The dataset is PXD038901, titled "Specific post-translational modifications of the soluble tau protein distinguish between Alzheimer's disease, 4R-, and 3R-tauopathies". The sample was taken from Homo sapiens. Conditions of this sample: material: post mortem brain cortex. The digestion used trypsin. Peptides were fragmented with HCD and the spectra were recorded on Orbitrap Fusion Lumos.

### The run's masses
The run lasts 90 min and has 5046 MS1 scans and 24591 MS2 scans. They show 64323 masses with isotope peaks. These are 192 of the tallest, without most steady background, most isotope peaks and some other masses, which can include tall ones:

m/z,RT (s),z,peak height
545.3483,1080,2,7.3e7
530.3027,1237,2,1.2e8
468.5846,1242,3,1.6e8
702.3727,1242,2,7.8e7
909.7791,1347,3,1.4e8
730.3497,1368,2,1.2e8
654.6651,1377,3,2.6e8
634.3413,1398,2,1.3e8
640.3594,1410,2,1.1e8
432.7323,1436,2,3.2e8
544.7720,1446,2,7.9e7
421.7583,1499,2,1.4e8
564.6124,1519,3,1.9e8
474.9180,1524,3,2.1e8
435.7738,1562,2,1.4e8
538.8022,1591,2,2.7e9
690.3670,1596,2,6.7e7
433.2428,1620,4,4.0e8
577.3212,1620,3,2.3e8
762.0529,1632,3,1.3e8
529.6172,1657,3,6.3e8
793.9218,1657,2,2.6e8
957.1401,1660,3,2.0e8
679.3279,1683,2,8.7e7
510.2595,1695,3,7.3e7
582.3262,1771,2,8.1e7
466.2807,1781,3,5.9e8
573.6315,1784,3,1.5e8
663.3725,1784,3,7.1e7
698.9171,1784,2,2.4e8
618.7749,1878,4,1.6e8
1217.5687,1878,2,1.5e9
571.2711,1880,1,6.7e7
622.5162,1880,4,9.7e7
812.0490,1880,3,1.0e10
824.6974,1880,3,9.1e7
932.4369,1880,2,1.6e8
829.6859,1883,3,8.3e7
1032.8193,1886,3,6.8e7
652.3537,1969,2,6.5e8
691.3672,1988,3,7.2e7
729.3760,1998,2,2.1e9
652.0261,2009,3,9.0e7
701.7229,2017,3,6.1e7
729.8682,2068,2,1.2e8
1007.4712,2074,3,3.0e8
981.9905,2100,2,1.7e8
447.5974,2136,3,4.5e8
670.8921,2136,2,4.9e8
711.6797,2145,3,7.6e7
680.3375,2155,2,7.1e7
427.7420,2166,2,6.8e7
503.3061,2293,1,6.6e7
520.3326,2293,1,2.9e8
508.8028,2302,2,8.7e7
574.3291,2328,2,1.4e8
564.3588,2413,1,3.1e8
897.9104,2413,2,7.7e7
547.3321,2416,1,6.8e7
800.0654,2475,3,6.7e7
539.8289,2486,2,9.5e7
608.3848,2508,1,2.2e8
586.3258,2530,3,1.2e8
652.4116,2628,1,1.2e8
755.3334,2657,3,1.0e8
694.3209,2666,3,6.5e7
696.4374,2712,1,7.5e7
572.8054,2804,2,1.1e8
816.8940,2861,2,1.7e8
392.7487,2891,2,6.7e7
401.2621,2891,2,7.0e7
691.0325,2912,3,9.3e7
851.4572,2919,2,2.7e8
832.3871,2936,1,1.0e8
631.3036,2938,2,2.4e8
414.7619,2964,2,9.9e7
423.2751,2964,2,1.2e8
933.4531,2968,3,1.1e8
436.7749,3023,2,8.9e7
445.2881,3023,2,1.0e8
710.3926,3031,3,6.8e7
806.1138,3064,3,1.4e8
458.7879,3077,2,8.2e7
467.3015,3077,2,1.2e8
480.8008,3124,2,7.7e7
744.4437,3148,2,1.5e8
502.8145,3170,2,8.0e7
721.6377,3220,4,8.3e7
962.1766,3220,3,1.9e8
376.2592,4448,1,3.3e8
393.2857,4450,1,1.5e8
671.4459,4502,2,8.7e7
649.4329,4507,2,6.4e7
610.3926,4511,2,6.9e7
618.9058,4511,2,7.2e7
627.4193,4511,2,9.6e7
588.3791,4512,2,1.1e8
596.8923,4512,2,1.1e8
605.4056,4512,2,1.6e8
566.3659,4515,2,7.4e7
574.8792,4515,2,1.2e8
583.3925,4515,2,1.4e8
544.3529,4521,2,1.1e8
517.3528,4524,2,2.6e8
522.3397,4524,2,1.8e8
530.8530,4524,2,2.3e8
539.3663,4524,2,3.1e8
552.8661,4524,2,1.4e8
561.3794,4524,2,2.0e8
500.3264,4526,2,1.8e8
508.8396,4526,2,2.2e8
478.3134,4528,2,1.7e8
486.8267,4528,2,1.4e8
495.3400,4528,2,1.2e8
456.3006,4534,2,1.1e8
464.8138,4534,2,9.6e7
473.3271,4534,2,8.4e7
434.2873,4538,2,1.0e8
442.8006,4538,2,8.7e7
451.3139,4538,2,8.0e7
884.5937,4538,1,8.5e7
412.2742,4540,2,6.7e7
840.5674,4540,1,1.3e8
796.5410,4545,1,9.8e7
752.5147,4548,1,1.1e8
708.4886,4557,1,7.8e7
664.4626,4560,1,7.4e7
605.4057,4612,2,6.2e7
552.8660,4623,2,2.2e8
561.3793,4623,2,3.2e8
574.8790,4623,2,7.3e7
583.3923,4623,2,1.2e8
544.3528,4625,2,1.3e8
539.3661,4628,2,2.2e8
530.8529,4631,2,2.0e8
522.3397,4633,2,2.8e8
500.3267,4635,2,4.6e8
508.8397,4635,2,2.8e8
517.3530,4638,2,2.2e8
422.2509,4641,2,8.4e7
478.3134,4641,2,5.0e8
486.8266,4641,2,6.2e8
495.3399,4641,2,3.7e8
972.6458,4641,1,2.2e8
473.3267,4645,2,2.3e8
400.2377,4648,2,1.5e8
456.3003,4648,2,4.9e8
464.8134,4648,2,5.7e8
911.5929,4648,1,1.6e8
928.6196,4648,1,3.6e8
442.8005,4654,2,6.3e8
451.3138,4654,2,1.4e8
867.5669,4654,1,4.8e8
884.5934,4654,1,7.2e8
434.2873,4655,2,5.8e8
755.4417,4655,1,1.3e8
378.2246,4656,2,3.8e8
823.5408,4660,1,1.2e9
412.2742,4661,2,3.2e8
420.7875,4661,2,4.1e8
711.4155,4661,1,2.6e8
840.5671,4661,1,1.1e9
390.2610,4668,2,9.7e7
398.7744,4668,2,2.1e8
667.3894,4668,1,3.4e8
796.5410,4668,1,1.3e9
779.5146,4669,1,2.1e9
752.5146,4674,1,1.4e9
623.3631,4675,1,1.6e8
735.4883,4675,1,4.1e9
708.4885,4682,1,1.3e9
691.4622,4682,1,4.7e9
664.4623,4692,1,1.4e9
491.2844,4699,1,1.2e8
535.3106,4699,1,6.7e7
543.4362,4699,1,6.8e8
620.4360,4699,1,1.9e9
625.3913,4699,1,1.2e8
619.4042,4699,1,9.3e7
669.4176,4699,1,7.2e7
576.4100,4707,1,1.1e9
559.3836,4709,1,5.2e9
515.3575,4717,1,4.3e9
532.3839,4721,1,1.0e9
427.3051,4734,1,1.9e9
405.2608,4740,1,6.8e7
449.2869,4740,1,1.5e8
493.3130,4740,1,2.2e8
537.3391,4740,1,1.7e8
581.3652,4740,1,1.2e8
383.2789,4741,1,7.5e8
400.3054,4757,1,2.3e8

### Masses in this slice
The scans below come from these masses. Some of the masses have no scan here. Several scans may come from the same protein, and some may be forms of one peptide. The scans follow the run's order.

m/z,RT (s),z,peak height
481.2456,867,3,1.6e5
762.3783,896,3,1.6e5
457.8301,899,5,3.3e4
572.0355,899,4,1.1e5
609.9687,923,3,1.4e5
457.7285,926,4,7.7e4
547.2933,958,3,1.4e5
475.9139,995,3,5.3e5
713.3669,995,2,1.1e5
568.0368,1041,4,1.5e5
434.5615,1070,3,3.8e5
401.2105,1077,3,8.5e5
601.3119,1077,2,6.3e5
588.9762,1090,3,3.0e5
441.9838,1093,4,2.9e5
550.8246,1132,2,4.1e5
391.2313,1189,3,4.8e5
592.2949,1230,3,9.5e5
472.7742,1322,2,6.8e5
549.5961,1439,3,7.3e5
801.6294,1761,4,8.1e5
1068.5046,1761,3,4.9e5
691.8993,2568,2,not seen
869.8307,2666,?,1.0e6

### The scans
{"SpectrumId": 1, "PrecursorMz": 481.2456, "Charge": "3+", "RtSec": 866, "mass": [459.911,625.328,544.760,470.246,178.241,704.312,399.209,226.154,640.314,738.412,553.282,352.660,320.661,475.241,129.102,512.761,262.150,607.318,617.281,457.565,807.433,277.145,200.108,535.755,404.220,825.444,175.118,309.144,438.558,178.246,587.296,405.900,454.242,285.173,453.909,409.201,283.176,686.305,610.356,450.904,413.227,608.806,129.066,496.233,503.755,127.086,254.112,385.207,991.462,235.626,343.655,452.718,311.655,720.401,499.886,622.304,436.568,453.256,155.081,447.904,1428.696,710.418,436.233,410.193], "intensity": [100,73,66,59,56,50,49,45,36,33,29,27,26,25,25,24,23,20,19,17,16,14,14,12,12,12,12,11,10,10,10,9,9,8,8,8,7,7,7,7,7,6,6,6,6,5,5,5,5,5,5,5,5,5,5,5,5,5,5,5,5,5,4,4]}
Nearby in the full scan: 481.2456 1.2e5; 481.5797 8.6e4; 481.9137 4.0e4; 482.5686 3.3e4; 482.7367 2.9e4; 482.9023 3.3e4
Labelled peaks:
y1 +R: 175.118
y2 +S: 262.150
y3 +H: 399.209
y3²⁺: 200.108
y4 +A: 470.246
y4²⁺: 235.626
y5 +M(ox): 617.281
y5²⁺: 309.144
y6 +S: 704.312
y6²⁺: 352.660
y7²⁺ +L: 409.201
y8²⁺ +S: 452.718
y9 +S: 991.462
y9²⁺: 496.233
y10²⁺ +P: 544.760
y11²⁺ +K: 608.806
y12³⁺ +P: 438.558
y13³⁺ +G: 457.565
b2 +AG: 129.066
b7: 625.328
b8 +L: 738.412
b9 +S: 825.444
b9²⁺: 413.227
y5-CH4SO: 553.282
y5-CH4SO²⁺: 277.145
y6-CH4SO: 640.314
y6-H2O: 686.305
y6-CH4SO²⁺: 320.661
y6-H2O²⁺: 343.655
y10-CH4SO²⁺: 512.761
y10-H2O²⁺: 535.755
b7-H2O: 607.318
b8-H2O: 720.401
b9-H2O: 807.433
b9-H2O²⁺: 404.220
a8: 710.418
prec-CH4SO³⁺: 459.911
prec-H2O³⁺: 475.241
internal GP-CO: 127.086
internal GP: 155.081
internal PK: 226.154
internal GPK: 283.176
internal PSSL: 385.207
internal PKPSSL: 610.356
Top candidate: AGPKPSSLSM(ox)AHSR
Certainty: 0.99
From: Protein bassoon (BSN, Q9UPA5)

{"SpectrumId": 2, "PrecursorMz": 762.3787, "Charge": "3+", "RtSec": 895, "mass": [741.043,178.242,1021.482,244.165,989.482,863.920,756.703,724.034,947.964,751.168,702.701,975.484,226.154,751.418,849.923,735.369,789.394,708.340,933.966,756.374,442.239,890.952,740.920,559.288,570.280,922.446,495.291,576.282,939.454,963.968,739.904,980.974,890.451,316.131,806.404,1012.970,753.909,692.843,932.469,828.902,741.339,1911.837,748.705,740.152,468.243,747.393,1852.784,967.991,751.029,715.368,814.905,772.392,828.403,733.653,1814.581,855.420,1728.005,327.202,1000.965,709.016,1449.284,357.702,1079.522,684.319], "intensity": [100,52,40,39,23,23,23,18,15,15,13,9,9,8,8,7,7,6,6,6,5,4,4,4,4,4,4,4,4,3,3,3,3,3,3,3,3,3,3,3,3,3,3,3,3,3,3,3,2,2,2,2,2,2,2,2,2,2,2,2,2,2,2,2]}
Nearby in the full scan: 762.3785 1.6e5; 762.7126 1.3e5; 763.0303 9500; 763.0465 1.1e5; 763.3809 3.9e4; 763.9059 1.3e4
Labelled peaks:
y2 +PK: 244.165
y5 +PAM(ox): 559.288
y15²⁺: 789.394
y17²⁺ +HE: 922.446
y20³⁺ +LGR: 724.034
b4: 442.239
b6 +HE: 708.340
b8²⁺ +AR: 468.243
b12²⁺: 692.843
b15²⁺ +PSS: 828.403
b16²⁺ +A: 863.920
b18²⁺ +PA: 947.964
b19²⁺ +M(ox): 1021.482
y2-H2O: 226.154
y3-CH4SO: 327.202
y5-CH4SO: 495.291
y17-CH4SO²⁺: 890.451
b18-NH3²⁺: 939.454
b19-NH3²⁺: 1012.970
prec-CH4SO³⁺: 741.043
prec-H2O³⁺: 756.374
prec-NH3³⁺: 756.703
internal PAM(ox): 316.131
b15²⁺ iso1: 828.902
y17-CH4SO²⁺ iso1: 890.952
Top candidate: DLGRHEARPHSQPSSAPAM(ox)PK
Certainty: 0.90
From: Protein bassoon (BSN, Q9UPA5)

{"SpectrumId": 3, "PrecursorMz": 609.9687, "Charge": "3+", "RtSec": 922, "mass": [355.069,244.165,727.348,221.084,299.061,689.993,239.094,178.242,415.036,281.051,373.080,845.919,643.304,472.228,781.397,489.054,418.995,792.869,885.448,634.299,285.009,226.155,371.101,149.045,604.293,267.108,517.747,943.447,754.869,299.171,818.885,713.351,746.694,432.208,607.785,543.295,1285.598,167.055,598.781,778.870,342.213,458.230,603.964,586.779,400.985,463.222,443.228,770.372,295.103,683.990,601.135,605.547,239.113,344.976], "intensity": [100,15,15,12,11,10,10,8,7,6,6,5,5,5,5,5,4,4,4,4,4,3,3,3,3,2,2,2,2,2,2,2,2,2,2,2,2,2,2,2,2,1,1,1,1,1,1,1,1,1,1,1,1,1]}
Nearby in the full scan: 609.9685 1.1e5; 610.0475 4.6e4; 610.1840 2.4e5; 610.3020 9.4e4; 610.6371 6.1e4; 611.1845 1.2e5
Labelled peaks:
y2 +PK: 244.165
y5 +PAM: 543.295
y9: 885.448
y9²⁺: 443.228
y15²⁺: 781.397
y16²⁺ +E: 845.919
b2 +HE: 267.108
b8: 943.447
b8²⁺: 472.228
b11²⁺ +PSS: 607.785
b12 +A: 1285.598
b12²⁺: 643.304
b14²⁺ +PA: 727.348
b15²⁺ +M: 792.869
y2-H2O: 226.155
b8-H2O²⁺: 463.222
b11-H2O²⁺: 598.781
b12-H2O²⁺: 634.299
a2: 239.113
prec-H2O³⁺: 603.964
prec-NH3³⁺: 604.293
Top candidate: HEARPHSQPSSAPAMPK
Certainty: 0.90
From: Protein bassoon (BSN, Q9UPA5)

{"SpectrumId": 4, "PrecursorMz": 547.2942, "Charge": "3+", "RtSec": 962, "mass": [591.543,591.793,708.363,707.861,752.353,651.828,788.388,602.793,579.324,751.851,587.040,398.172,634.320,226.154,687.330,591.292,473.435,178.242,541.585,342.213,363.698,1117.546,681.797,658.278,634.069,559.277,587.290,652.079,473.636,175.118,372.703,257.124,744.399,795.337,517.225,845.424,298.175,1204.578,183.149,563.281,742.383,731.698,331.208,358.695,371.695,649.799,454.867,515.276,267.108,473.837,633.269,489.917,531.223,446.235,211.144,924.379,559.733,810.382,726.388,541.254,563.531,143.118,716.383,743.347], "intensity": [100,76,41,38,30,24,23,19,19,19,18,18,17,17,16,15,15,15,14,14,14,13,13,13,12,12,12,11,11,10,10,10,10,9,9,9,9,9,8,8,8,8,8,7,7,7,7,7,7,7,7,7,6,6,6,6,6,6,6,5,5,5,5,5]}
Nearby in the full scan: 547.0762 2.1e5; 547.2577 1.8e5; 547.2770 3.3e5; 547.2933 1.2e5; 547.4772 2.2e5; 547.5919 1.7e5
Labelled peaks:
y1 +R: 175.118
y10: 1117.546
y10²⁺: 559.277
y11 +S: 1204.578
y11²⁺: 602.793
y13²⁺ +PL: 707.861
b2 +PK: 226.154
y13²⁺ iso1: 708.363
Top candidate: PKPLSPTAEESAKER
Certainty: 0.50
Competing matches: something else - 0.50
From: Protein bassoon (BSN, Q9UPA5), if the peptide is right

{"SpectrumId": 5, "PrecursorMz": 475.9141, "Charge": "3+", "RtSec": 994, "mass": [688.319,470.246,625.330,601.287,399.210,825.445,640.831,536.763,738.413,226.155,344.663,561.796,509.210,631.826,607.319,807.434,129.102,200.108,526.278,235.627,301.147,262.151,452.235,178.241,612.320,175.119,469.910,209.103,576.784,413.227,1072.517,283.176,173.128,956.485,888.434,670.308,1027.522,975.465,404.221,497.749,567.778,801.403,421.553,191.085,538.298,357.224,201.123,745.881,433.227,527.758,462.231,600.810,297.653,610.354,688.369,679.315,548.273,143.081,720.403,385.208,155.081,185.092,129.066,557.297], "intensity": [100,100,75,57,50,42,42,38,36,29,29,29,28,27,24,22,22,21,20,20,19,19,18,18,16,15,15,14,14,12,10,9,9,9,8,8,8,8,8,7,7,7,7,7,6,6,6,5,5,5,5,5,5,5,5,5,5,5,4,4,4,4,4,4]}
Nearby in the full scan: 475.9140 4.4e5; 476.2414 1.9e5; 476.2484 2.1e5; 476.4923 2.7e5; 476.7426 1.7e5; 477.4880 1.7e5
Compared with scan 1, the neutral mass is about 15.99 Da lighter. Recurring here: that scan's b9, b9²⁺, y1, y2, y3, y3²⁺, y4 and y4²⁺. Shifted by that mass, divided by the ion's charge: scan 1's y5 to 601.287, y5²⁺ to 301.147, y6 to 688.319, y6²⁺ to 344.663, y9 to 975.465.
Labelled peaks:
y1 +R: 175.119
y2 +S: 262.151
y3 +H: 399.210
y3²⁺: 200.108
y4 +A: 470.246
y4²⁺: 235.627
y5 +M: 601.287
y5²⁺: 301.147
y6 +S: 688.319
y6²⁺: 344.663
y7 +L: 801.403
y8 +S: 888.434
y9 +S: 975.465
y10 +P: 1072.517
y10²⁺: 536.763
y11²⁺ +K: 600.810
y12³⁺ +P: 433.227
b2 +AG: 129.066
b6: 538.298
b7 +S: 625.330
b8 +L: 738.413
b9 +S: 825.445
b9²⁺: 413.227
b10 +M: 956.485
b11 +A: 1027.522
y4-H2O: 452.235
y6-H2O: 670.308
y10-H2O²⁺: 527.758
b7-H2O: 607.319
b8-H2O: 720.403
b9-H2O: 807.434
b9-H2O²⁺: 404.221
prec-H2O³⁺: 469.910
internal GP: 155.081
internal SL-CO: 173.128
internal PS: 185.092
internal SL: 201.123
internal AH: 209.103
internal PK: 226.155
internal GPK: 283.176
internal PSSL: 385.208
internal PKPSSL: 610.354
Top candidate: AGPKPSSLSMAHSR
Certainty: 0.99
From: Protein bassoon (BSN, Q9UPA5)

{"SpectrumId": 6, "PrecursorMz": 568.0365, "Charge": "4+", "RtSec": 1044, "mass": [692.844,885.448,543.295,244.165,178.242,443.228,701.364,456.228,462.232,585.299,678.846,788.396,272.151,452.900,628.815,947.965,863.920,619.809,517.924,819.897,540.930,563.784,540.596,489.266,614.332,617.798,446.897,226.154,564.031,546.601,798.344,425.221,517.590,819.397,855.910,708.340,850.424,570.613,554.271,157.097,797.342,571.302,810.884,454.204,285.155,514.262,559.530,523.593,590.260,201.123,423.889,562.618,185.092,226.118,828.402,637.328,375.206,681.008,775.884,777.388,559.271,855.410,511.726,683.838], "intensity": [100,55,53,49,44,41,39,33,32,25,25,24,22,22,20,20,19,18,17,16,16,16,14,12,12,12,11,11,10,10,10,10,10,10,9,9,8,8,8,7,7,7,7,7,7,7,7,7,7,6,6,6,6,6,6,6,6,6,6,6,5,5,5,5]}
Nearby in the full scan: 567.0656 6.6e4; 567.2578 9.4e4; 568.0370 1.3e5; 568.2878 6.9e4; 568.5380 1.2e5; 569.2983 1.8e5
Against scan 2, this peptide measures about 16.00 Da lighter. Recurring here: that scan's b6, b12²⁺, b15²⁺, b16²⁺, b18²⁺ and y2. Shifted by that mass: scan 2's y5 to 543.295.
Labelled peaks:
y2 +PK: 244.165
y3 +M: 375.206
y5 +PA: 543.295
y5²⁺: 272.151
y6 +A: 614.332
y7 +S: 701.364
y8 +S: 788.396
y9 +P: 885.448
y9²⁺: 443.228
y19³⁺: 681.008
b6: 708.340
b10²⁺: 585.299
b11²⁺ +S: 628.815
b12²⁺ +Q: 692.844
b12³⁺: 462.232
b14³⁺ +PS: 523.593
b15²⁺ +S: 828.402
b16²⁺ +A: 863.920
b18²⁺ +PA: 947.965
y2-H2O: 226.154
b11-H2O²⁺: 619.809
b12-H2O²⁺: 683.838
b14-H2O²⁺: 775.884
b15-H2O²⁺: 819.397
b16-NH3²⁺: 855.410
a2: 201.123
prec-NH3⁴⁺: 563.784
internal PS-CO: 157.097
internal PS: 185.092
internal QP: 226.118
prec-NH3⁴⁺ iso1: 564.031
b15-H2O²⁺ iso1: 819.897
b16-NH3²⁺ iso1: 855.910
Top candidate: DLGRHEARPHSQPSSAPAMPK
Certainty: 0.99
From: Protein bassoon (BSN, Q9UPA5)

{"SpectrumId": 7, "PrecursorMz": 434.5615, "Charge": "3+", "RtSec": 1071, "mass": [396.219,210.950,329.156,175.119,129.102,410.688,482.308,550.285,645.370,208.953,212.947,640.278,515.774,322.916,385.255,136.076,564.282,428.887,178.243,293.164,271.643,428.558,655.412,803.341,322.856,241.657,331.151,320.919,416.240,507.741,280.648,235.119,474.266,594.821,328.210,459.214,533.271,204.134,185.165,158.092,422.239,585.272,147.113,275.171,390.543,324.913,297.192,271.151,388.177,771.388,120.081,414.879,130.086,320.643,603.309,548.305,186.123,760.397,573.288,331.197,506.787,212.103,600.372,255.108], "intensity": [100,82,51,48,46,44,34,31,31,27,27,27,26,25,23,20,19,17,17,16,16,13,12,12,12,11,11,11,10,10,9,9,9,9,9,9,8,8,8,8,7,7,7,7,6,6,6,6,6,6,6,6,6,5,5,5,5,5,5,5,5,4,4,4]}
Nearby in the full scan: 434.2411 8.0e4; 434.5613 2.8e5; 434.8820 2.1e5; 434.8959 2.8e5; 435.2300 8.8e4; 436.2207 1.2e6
Labelled peaks:
y1 +R: 175.119
y3 +PL: 385.255
y4 +P: 482.308
y4²⁺: 241.657
y5 +Y: 645.370
y6 +D: 760.397
y9²⁺ +GGR: 515.774
y10³⁺ +R: 396.219
b3 +DRG: 329.156
b5²⁺ +GR: 271.643
b7²⁺ +DY: 410.688
b8²⁺ +P: 459.214
b9²⁺ +P: 507.741
b10²⁺ +L: 564.282
y1-NH3: 158.092
b2-NH3: 255.108
b6-NH3: 640.278
b6-NH3²⁺: 320.643
b7-NH3: 803.341
prec-H2O³⁺: 428.558
prec-NH3³⁺: 428.887
internal RGG: 271.151
imm Y: 136.076
Top candidate: DRGGRDYPPLR
Certainty: 0.99
From: Protein bassoon (BSN, Q9UPA5)

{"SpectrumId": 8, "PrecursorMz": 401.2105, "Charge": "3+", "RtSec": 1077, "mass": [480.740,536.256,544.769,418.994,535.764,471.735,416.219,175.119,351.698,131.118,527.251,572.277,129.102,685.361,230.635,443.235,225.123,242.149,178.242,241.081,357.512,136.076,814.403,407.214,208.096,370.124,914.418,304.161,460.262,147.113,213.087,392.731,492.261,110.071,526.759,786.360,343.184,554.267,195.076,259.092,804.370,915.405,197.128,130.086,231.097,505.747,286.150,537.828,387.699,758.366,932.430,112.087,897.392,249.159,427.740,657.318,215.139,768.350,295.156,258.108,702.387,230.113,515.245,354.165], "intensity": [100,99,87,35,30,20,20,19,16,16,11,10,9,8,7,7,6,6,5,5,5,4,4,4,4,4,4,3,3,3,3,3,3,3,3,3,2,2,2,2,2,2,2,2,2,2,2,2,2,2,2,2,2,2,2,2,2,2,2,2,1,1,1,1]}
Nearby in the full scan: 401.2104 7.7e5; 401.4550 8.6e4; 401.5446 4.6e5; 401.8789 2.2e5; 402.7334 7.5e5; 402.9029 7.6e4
Labelled peaks:
y1 +R: 175.119
y2 +E: 304.161
y3 +R: 460.262
y3²⁺: 230.635
y4²⁺ +E: 295.156
y5 +L: 702.387
y5²⁺: 351.698
y6²⁺ +E: 416.219
y7²⁺ +E: 480.740
y8²⁺ +Q: 544.769
b2 +LQ: 242.149
y2-H2O: 286.150
y3-NH3: 443.235
y4-NH3: 572.277
y5-NH3: 685.361
y5-NH3²⁺: 343.184
y6-NH3: 814.403
y6-H2O²⁺: 407.214
y7-H2O²⁺: 471.735
y8-H2O²⁺: 535.764
y8-NH3²⁺: 536.256
b2-NH3: 225.123
b3-NH3: 354.165
b8-NH3²⁺: 505.747
internal QE-CO: 230.113
internal EE-CO: 231.097
internal EE-H2O: 241.081
internal QE: 258.108
internal EE: 259.092
imm R-NH3: 112.087
Top candidate: LQEELERER
Certainty: 0.99
From: Protein bassoon (BSN, Q9UPA5)

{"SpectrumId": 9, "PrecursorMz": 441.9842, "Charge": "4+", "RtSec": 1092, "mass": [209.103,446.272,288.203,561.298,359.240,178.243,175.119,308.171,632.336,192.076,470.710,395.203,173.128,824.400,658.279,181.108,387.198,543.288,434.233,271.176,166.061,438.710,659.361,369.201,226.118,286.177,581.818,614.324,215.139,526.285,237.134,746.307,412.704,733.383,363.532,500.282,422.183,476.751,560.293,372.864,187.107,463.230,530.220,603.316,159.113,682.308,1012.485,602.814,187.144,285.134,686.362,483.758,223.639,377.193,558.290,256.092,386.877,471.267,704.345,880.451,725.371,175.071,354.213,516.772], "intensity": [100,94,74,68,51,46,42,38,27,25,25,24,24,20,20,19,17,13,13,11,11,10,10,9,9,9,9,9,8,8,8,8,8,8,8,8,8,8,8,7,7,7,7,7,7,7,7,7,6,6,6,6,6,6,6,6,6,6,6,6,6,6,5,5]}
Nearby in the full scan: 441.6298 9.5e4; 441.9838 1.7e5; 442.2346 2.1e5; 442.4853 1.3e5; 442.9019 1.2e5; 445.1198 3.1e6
Labelled peaks:
y1 +R: 175.119
y2 +L: 288.203
y3 +A: 359.240
y4 +S: 446.272
y4²⁺: 223.639
y5 +D: 561.298
y6 +A: 632.336
y7 +T: 733.383
y8 +F: 880.451
b2 +AH: 209.103
b3 +V: 308.171
b4 +S: 395.203
b9²⁺: 516.772
b11²⁺ +TA: 602.814
y2-NH3: 271.176
y5-H2O: 543.288
y6-H2O: 614.324
b4-H2O: 377.193
b8-H2O²⁺: 434.233
b10-H2O²⁺: 558.290
a2: 181.108
internal VS-CO: 159.113
internal VS: 187.107
internal PQ: 226.118
internal HV: 237.134
internal HF: 285.134
internal PQK: 354.213
b11²⁺ iso1: 603.316
Top candidate: AHVSPQKHFTADSALR
Certainty: 0.99
From: Protein bassoon (BSN, Q9UPA5)

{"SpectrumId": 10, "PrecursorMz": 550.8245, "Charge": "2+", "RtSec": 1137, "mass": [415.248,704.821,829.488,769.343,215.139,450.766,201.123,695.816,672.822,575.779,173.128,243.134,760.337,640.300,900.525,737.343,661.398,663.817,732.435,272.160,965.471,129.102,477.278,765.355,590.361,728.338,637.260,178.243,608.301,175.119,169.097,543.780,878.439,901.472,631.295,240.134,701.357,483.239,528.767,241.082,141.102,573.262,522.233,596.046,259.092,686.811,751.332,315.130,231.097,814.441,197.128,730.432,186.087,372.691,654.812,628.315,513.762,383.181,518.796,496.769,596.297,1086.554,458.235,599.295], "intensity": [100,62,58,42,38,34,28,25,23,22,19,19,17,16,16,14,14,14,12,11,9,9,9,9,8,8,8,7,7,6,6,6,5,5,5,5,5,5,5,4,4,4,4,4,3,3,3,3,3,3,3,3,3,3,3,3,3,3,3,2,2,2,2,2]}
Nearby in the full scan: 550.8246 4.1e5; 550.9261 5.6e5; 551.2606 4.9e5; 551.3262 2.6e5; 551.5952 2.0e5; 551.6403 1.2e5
Labelled peaks:
y1 +R: 175.119
y4 +SSK: 477.278
y5 +I: 590.361
y6 +A: 661.398
y7 +A: 732.435
y8 +P: 829.488
y8²⁺: 415.248
y9 +A: 900.525
y9²⁺: 450.766
b2 +SL: 201.123
b3 +A: 272.160
a2: 173.128
internal AP-CO: 141.102
internal AP: 169.097
internal APA: 240.134
Top candidate: SLAPAAISSKR
Certainty: 0.99
From: Protein bassoon (BSN, Q9UPA5)
Apparently also in the isolation window: LEEEGQSLKDEM(ox)AR (3+, m/z 550.93): b2 243.134, y4 522.233, y5 637.260, y6 765.355, y7 878.439, y8 965.471

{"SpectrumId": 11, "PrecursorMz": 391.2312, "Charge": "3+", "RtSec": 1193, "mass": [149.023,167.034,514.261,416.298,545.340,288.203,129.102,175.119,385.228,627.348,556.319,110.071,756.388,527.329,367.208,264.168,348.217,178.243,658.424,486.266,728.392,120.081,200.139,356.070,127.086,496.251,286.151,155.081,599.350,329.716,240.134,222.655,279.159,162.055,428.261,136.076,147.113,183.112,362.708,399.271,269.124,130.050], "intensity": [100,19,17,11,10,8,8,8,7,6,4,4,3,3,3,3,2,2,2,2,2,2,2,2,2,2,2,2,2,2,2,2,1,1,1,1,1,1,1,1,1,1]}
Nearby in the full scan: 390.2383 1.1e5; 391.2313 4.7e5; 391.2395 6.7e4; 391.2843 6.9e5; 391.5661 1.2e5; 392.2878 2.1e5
Labelled peaks:
y1 +R: 175.119
y2 +L: 288.203
y3 +K: 416.298
y4 +E: 545.340
y5 +L: 658.424
y5²⁺: 329.716
y8³⁺ +RVE: 348.217
b2 +ER: 286.151
b4 +VE: 514.261
b5 +L: 627.348
b6 +E: 756.388
y3-NH3: 399.271
y3-NH3²⁺: 200.139
y4-H2O: 527.329
y4-H2O²⁺: 264.168
b2-NH3: 269.124
b3-H2O: 367.208
b4-H2O: 496.251
a4: 486.266
a5: 599.350
a6: 728.392
prec-H2O³⁺: 385.228
Top candidate: ERVELEKLR
Certainty: 0.99
From: Protein bassoon (BSN, Q9UPA5)

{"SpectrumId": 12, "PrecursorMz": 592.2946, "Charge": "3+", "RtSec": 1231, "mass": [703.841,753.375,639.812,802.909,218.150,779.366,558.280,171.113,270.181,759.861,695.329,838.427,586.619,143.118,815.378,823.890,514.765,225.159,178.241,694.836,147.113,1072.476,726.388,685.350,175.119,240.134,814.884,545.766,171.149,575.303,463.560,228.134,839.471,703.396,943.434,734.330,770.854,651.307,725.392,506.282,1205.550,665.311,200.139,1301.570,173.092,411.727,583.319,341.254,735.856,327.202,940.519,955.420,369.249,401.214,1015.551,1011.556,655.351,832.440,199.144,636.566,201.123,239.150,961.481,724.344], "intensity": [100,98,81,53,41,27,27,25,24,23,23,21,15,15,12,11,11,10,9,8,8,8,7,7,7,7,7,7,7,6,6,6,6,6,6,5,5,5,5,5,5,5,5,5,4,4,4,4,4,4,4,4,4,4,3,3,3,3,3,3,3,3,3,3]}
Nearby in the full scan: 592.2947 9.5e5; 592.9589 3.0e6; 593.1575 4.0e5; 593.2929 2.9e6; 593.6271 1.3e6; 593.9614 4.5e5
Labelled peaks:
y1 +K: 147.113
y2 +A: 218.150
y5 +EID: 575.303
y6 +K: 703.396
y7 +E: 832.440
y8 +E: 961.481
y9²⁺ +E: 545.766
y10 +D: 1205.550
y12²⁺ +EL: 724.344
y13²⁺ +A: 759.861
y14²⁺ +Q: 823.890
b6: 685.350
b8 +EE: 943.434
b9 +E: 1072.476
b11²⁺ +KE: 665.311
b13²⁺ +ID: 779.366
b14²⁺ +A: 814.884
y2-H2O: 200.139
y2-NH3: 201.123
y5-NH3: 558.280
y11-NH3²⁺: 651.307
y14-NH3²⁺: 815.378
b2-H2O: 239.150
b2-NH3: 240.134
b13-NH3²⁺: 770.854
prec-NH3³⁺: 586.619
Top candidate: KQAELDEEEKEIDAK
Certainty: 0.99
From: Protein bassoon (BSN, Q9UPA5) (or a close relative)

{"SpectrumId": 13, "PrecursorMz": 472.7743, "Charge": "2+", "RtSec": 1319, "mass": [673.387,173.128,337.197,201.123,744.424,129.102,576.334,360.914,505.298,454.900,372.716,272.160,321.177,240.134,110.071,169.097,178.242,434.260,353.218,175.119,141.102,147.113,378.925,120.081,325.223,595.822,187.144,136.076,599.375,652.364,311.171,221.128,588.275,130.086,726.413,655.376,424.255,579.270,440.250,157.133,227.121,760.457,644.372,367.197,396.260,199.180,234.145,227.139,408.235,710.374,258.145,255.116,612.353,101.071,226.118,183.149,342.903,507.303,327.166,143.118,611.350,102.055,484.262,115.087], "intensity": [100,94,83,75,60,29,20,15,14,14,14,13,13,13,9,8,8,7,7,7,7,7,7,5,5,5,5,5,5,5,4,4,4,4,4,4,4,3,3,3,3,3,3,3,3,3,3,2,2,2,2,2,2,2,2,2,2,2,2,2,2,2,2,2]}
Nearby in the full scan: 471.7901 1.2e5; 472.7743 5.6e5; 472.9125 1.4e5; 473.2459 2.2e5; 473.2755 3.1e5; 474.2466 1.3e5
Compared with scan 10, this peptide measures about 156.10 Da lighter. Shared peaks include that scan's b2 and b3. Moved by the same mass: scan 10's y4 to 321.177 (y3 here), y5 to 434.260 (y4 here), y6 to 505.298 (y5 here), y7 to 576.334 (y6 here), y8 to 673.387 (y7 here).
Labelled peaks:
y1 +K: 147.113
y2 +S: 234.145
y3 +S: 321.177
y4 +I: 434.260
y5 +A: 505.298
y6 +A: 576.334
y7 +P: 673.387
y7²⁺: 337.197
y8 +A: 744.424
y8²⁺: 372.716
b2 +SL: 201.123
b3 +A: 272.160
b5 +PA: 440.250
y1-H2O: 129.102
y1-NH3: 130.086
y7-H2O: 655.376
y8-H2O: 726.413
a2: 173.128
internal AP-CO: 141.102
internal AP: 169.097
internal APA: 240.134
internal APAA: 311.171
internal LAPA: 353.218
Top candidate: SLAPAAISSK
Certainty: 0.99
From: Protein bassoon (BSN, Q9UPA5)

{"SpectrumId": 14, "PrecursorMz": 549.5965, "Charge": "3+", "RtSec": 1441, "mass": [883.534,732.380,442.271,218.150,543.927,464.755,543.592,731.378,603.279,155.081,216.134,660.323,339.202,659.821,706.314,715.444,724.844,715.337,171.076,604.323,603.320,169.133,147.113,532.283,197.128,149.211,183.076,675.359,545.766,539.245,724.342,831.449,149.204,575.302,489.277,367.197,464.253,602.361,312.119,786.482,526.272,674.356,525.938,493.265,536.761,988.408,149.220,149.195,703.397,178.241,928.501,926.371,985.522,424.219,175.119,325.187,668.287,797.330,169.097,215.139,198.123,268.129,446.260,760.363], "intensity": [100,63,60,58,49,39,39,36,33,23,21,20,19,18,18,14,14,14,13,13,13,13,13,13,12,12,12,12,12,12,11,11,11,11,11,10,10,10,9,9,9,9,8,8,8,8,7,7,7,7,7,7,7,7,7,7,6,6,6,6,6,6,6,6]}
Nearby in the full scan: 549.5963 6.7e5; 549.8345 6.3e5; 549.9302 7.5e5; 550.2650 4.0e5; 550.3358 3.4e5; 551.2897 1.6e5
Compared with scan 12, this peptide measures about 128.09 Da lighter. The peaks in common include that scan's y1, y2, y5, y6, y9²⁺ and y12²⁺.
Labelled peaks:
y1 +K: 147.113
y2 +A: 218.150
y4 +ID: 446.260
y5 +E: 575.302
y6 +K: 703.397
y9²⁺ +EEE: 545.766
y10²⁺ +D: 603.279
y11²⁺ +L: 659.821
y12²⁺ +E: 724.342
y9-H2O²⁺: 536.761
y12-H2O²⁺: 715.337
b2-NH3: 183.076
b3-NH3: 312.119
b4-H2O: 424.219
b5-H2O: 539.245
b6-H2O: 668.287
b7-H2O: 797.330
b8-H2O: 926.371
b12-H2O²⁺: 706.314
prec-H2O³⁺: 543.592
prec-H2O³⁺ iso1: 543.927
y11²⁺ iso1: 660.323
y12²⁺ iso1: 724.844
Top candidate: QAELDEEEKEIDAK
Certainty: 0.99
From: Protein bassoon (BSN, Q9UPA5) (or a close relative)

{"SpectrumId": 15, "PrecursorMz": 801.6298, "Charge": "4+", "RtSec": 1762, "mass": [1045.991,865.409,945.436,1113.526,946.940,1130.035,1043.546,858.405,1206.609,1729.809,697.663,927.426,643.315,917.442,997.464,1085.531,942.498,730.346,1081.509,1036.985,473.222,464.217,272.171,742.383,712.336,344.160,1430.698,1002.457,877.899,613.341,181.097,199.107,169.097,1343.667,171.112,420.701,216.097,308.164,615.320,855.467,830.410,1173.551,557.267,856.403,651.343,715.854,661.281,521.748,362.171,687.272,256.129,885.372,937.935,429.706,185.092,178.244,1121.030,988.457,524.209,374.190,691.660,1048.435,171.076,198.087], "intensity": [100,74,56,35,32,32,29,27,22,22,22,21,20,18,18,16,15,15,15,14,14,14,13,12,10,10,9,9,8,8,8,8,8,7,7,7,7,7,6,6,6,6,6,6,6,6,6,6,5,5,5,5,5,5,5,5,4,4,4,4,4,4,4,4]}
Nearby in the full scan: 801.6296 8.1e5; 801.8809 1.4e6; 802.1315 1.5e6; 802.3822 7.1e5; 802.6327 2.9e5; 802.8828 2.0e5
Labelled peaks:
y2 +PR: 272.171
y5 +QNV: 613.341
y6 +E: 742.383
y7 +L: 855.467
y8 +S: 942.498
y9 +T: 1043.546
y10 +Y: 1206.609
y11 +H: 1343.667
y12 +S: 1430.698
y12²⁺: 715.854
y15 +PSD: 1729.809
y15²⁺: 865.409
y16²⁺ +Y: 946.940
y17²⁺ +T: 997.464
y18²⁺ +P: 1045.991
y18³⁺: 697.663
y19²⁺ +A: 1081.509
y20²⁺ +P: 1130.035
y21²⁺ +S: 1173.551
b7: 643.315
b8 +S: 730.346
b9 +Q: 858.405
b9²⁺: 429.706
b10 +S: 945.436
b10²⁺: 473.222
b11²⁺ +P: 521.748
b12 +A: 1113.526
b12²⁺: 557.267
y15-H2O²⁺: 856.403
y16-H2O²⁺: 937.935
y17-H2O²⁺: 988.457
y18-H2O²⁺: 1036.985
y20-H2O²⁺: 1121.030
b8-H2O: 712.336
b9-H2O²⁺: 420.701
b10-H2O: 927.426
b10-H2O²⁺: 464.217
a3: 216.097
a7: 615.320
a9: 830.410
a10: 917.442
a12: 1085.531
internal PA: 169.097
internal PT-CO: 171.112
internal PT-H2O: 181.097
internal SP: 185.092
internal PT: 199.107
internal SPA: 256.129
internal PTY-H2O: 344.160
internal PTY: 362.171
internal PSDSH: 524.209
internal PTYPSD: 661.281
internal PSDSHY: 687.272
Top candidate: AGDRGSVSQSPAPTYPSDSHYTSLEQNVPR
Certainty: 0.99
From: Protein bassoon (BSN, Q9UPA5)

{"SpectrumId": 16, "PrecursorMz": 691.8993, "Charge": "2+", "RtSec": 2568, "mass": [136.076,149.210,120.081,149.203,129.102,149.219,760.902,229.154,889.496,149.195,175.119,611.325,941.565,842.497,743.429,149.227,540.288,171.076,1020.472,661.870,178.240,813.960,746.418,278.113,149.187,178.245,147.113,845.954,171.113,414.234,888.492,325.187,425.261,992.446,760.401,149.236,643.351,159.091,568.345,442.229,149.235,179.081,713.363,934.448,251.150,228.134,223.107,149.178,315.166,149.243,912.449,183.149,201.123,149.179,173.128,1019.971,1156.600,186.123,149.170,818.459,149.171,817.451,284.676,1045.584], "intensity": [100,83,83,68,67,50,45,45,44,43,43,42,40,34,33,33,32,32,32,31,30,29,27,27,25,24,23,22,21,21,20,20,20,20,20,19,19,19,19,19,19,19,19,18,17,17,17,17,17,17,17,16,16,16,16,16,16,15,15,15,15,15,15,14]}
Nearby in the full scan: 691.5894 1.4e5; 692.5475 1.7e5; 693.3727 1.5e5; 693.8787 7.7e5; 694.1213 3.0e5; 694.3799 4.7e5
Labelled peaks:
y2 +PL: 229.154
y7: 743.429
y8 +V: 842.497
y9 +V: 941.565
b2 +LG: 171.113
b3 +G: 228.134
b5 +N(deam)V: 442.229
a5: 414.234
Top candidate: LGGN(deam)VVVSLEGKPL
Certainty: 0.70
Competing matches: something else - 0.30
From: Cofilin-2 (CFL2, Q9Y281), if the peptide is right

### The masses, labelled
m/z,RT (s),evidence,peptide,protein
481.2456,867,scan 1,AGPKPSSLSM(ox)AHSR,BSN
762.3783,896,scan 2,DLGRHEARPHSQPSSAPAM(ox)PK,BSN
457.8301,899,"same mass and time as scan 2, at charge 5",DLGRHEARPHSQPSSAPAM(ox)PK,BSN
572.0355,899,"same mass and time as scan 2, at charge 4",DLGRHEARPHSQPSSAPAM(ox)PK,BSN
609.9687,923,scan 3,HEARPHSQPSSAPAMPK,BSN
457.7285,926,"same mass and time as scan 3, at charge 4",HEARPHSQPSSAPAMPK,BSN
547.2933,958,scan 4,PKPLSPTAEESAKER (uncertain),"BSN, if the peptide is right"
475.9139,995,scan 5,AGPKPSSLSMAHSR,BSN
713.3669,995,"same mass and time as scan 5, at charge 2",AGPKPSSLSMAHSR,BSN
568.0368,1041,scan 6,DLGRHEARPHSQPSSAPAMPK,BSN
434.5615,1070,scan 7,DRGGRDYPPLR,BSN
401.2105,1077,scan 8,LQEELERER,BSN
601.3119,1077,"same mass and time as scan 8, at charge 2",LQEELERER,BSN
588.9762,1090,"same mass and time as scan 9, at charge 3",AHVSPQKHFTADSALR,BSN
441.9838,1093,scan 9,AHVSPQKHFTADSALR,BSN
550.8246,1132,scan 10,SLAPAAISSKR,BSN
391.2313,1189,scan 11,ERVELEKLR,BSN
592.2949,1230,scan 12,KQAELDEEEKEIDAK,BSN (or a close relative)
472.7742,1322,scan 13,SLAPAAISSK,BSN
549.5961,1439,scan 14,QAELDEEEKEIDAK,BSN (or a close relative)
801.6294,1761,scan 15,AGDRGSVSQSPAPTYPSDSHYTSLEQNVPR,BSN
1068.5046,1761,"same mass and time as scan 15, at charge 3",AGDRGSVSQSPAPTYPSDSHYTSLEQNVPR,BSN
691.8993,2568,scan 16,LGGN(deam)VVVSLEGKPL (uncertain),"CFL2, if the peptide is right"
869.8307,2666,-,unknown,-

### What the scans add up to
- Scans 1, 2, 3, 5, 6, 7, 8, 9, 10, 11, 12, 13, 14 and 15: 12 peptides of Protein bassoon (BSN, Q9UPA5). These scans cover residues 2378-2386, 2390-2398, 2820-2835, 2961-2975, 2993-3003, 3200-3229, 3347-3357, 3479-3492 and 3673-3693 of its 3926 residues. 2 of the peptides could also come from a close relative. Scan 4 may belong here too.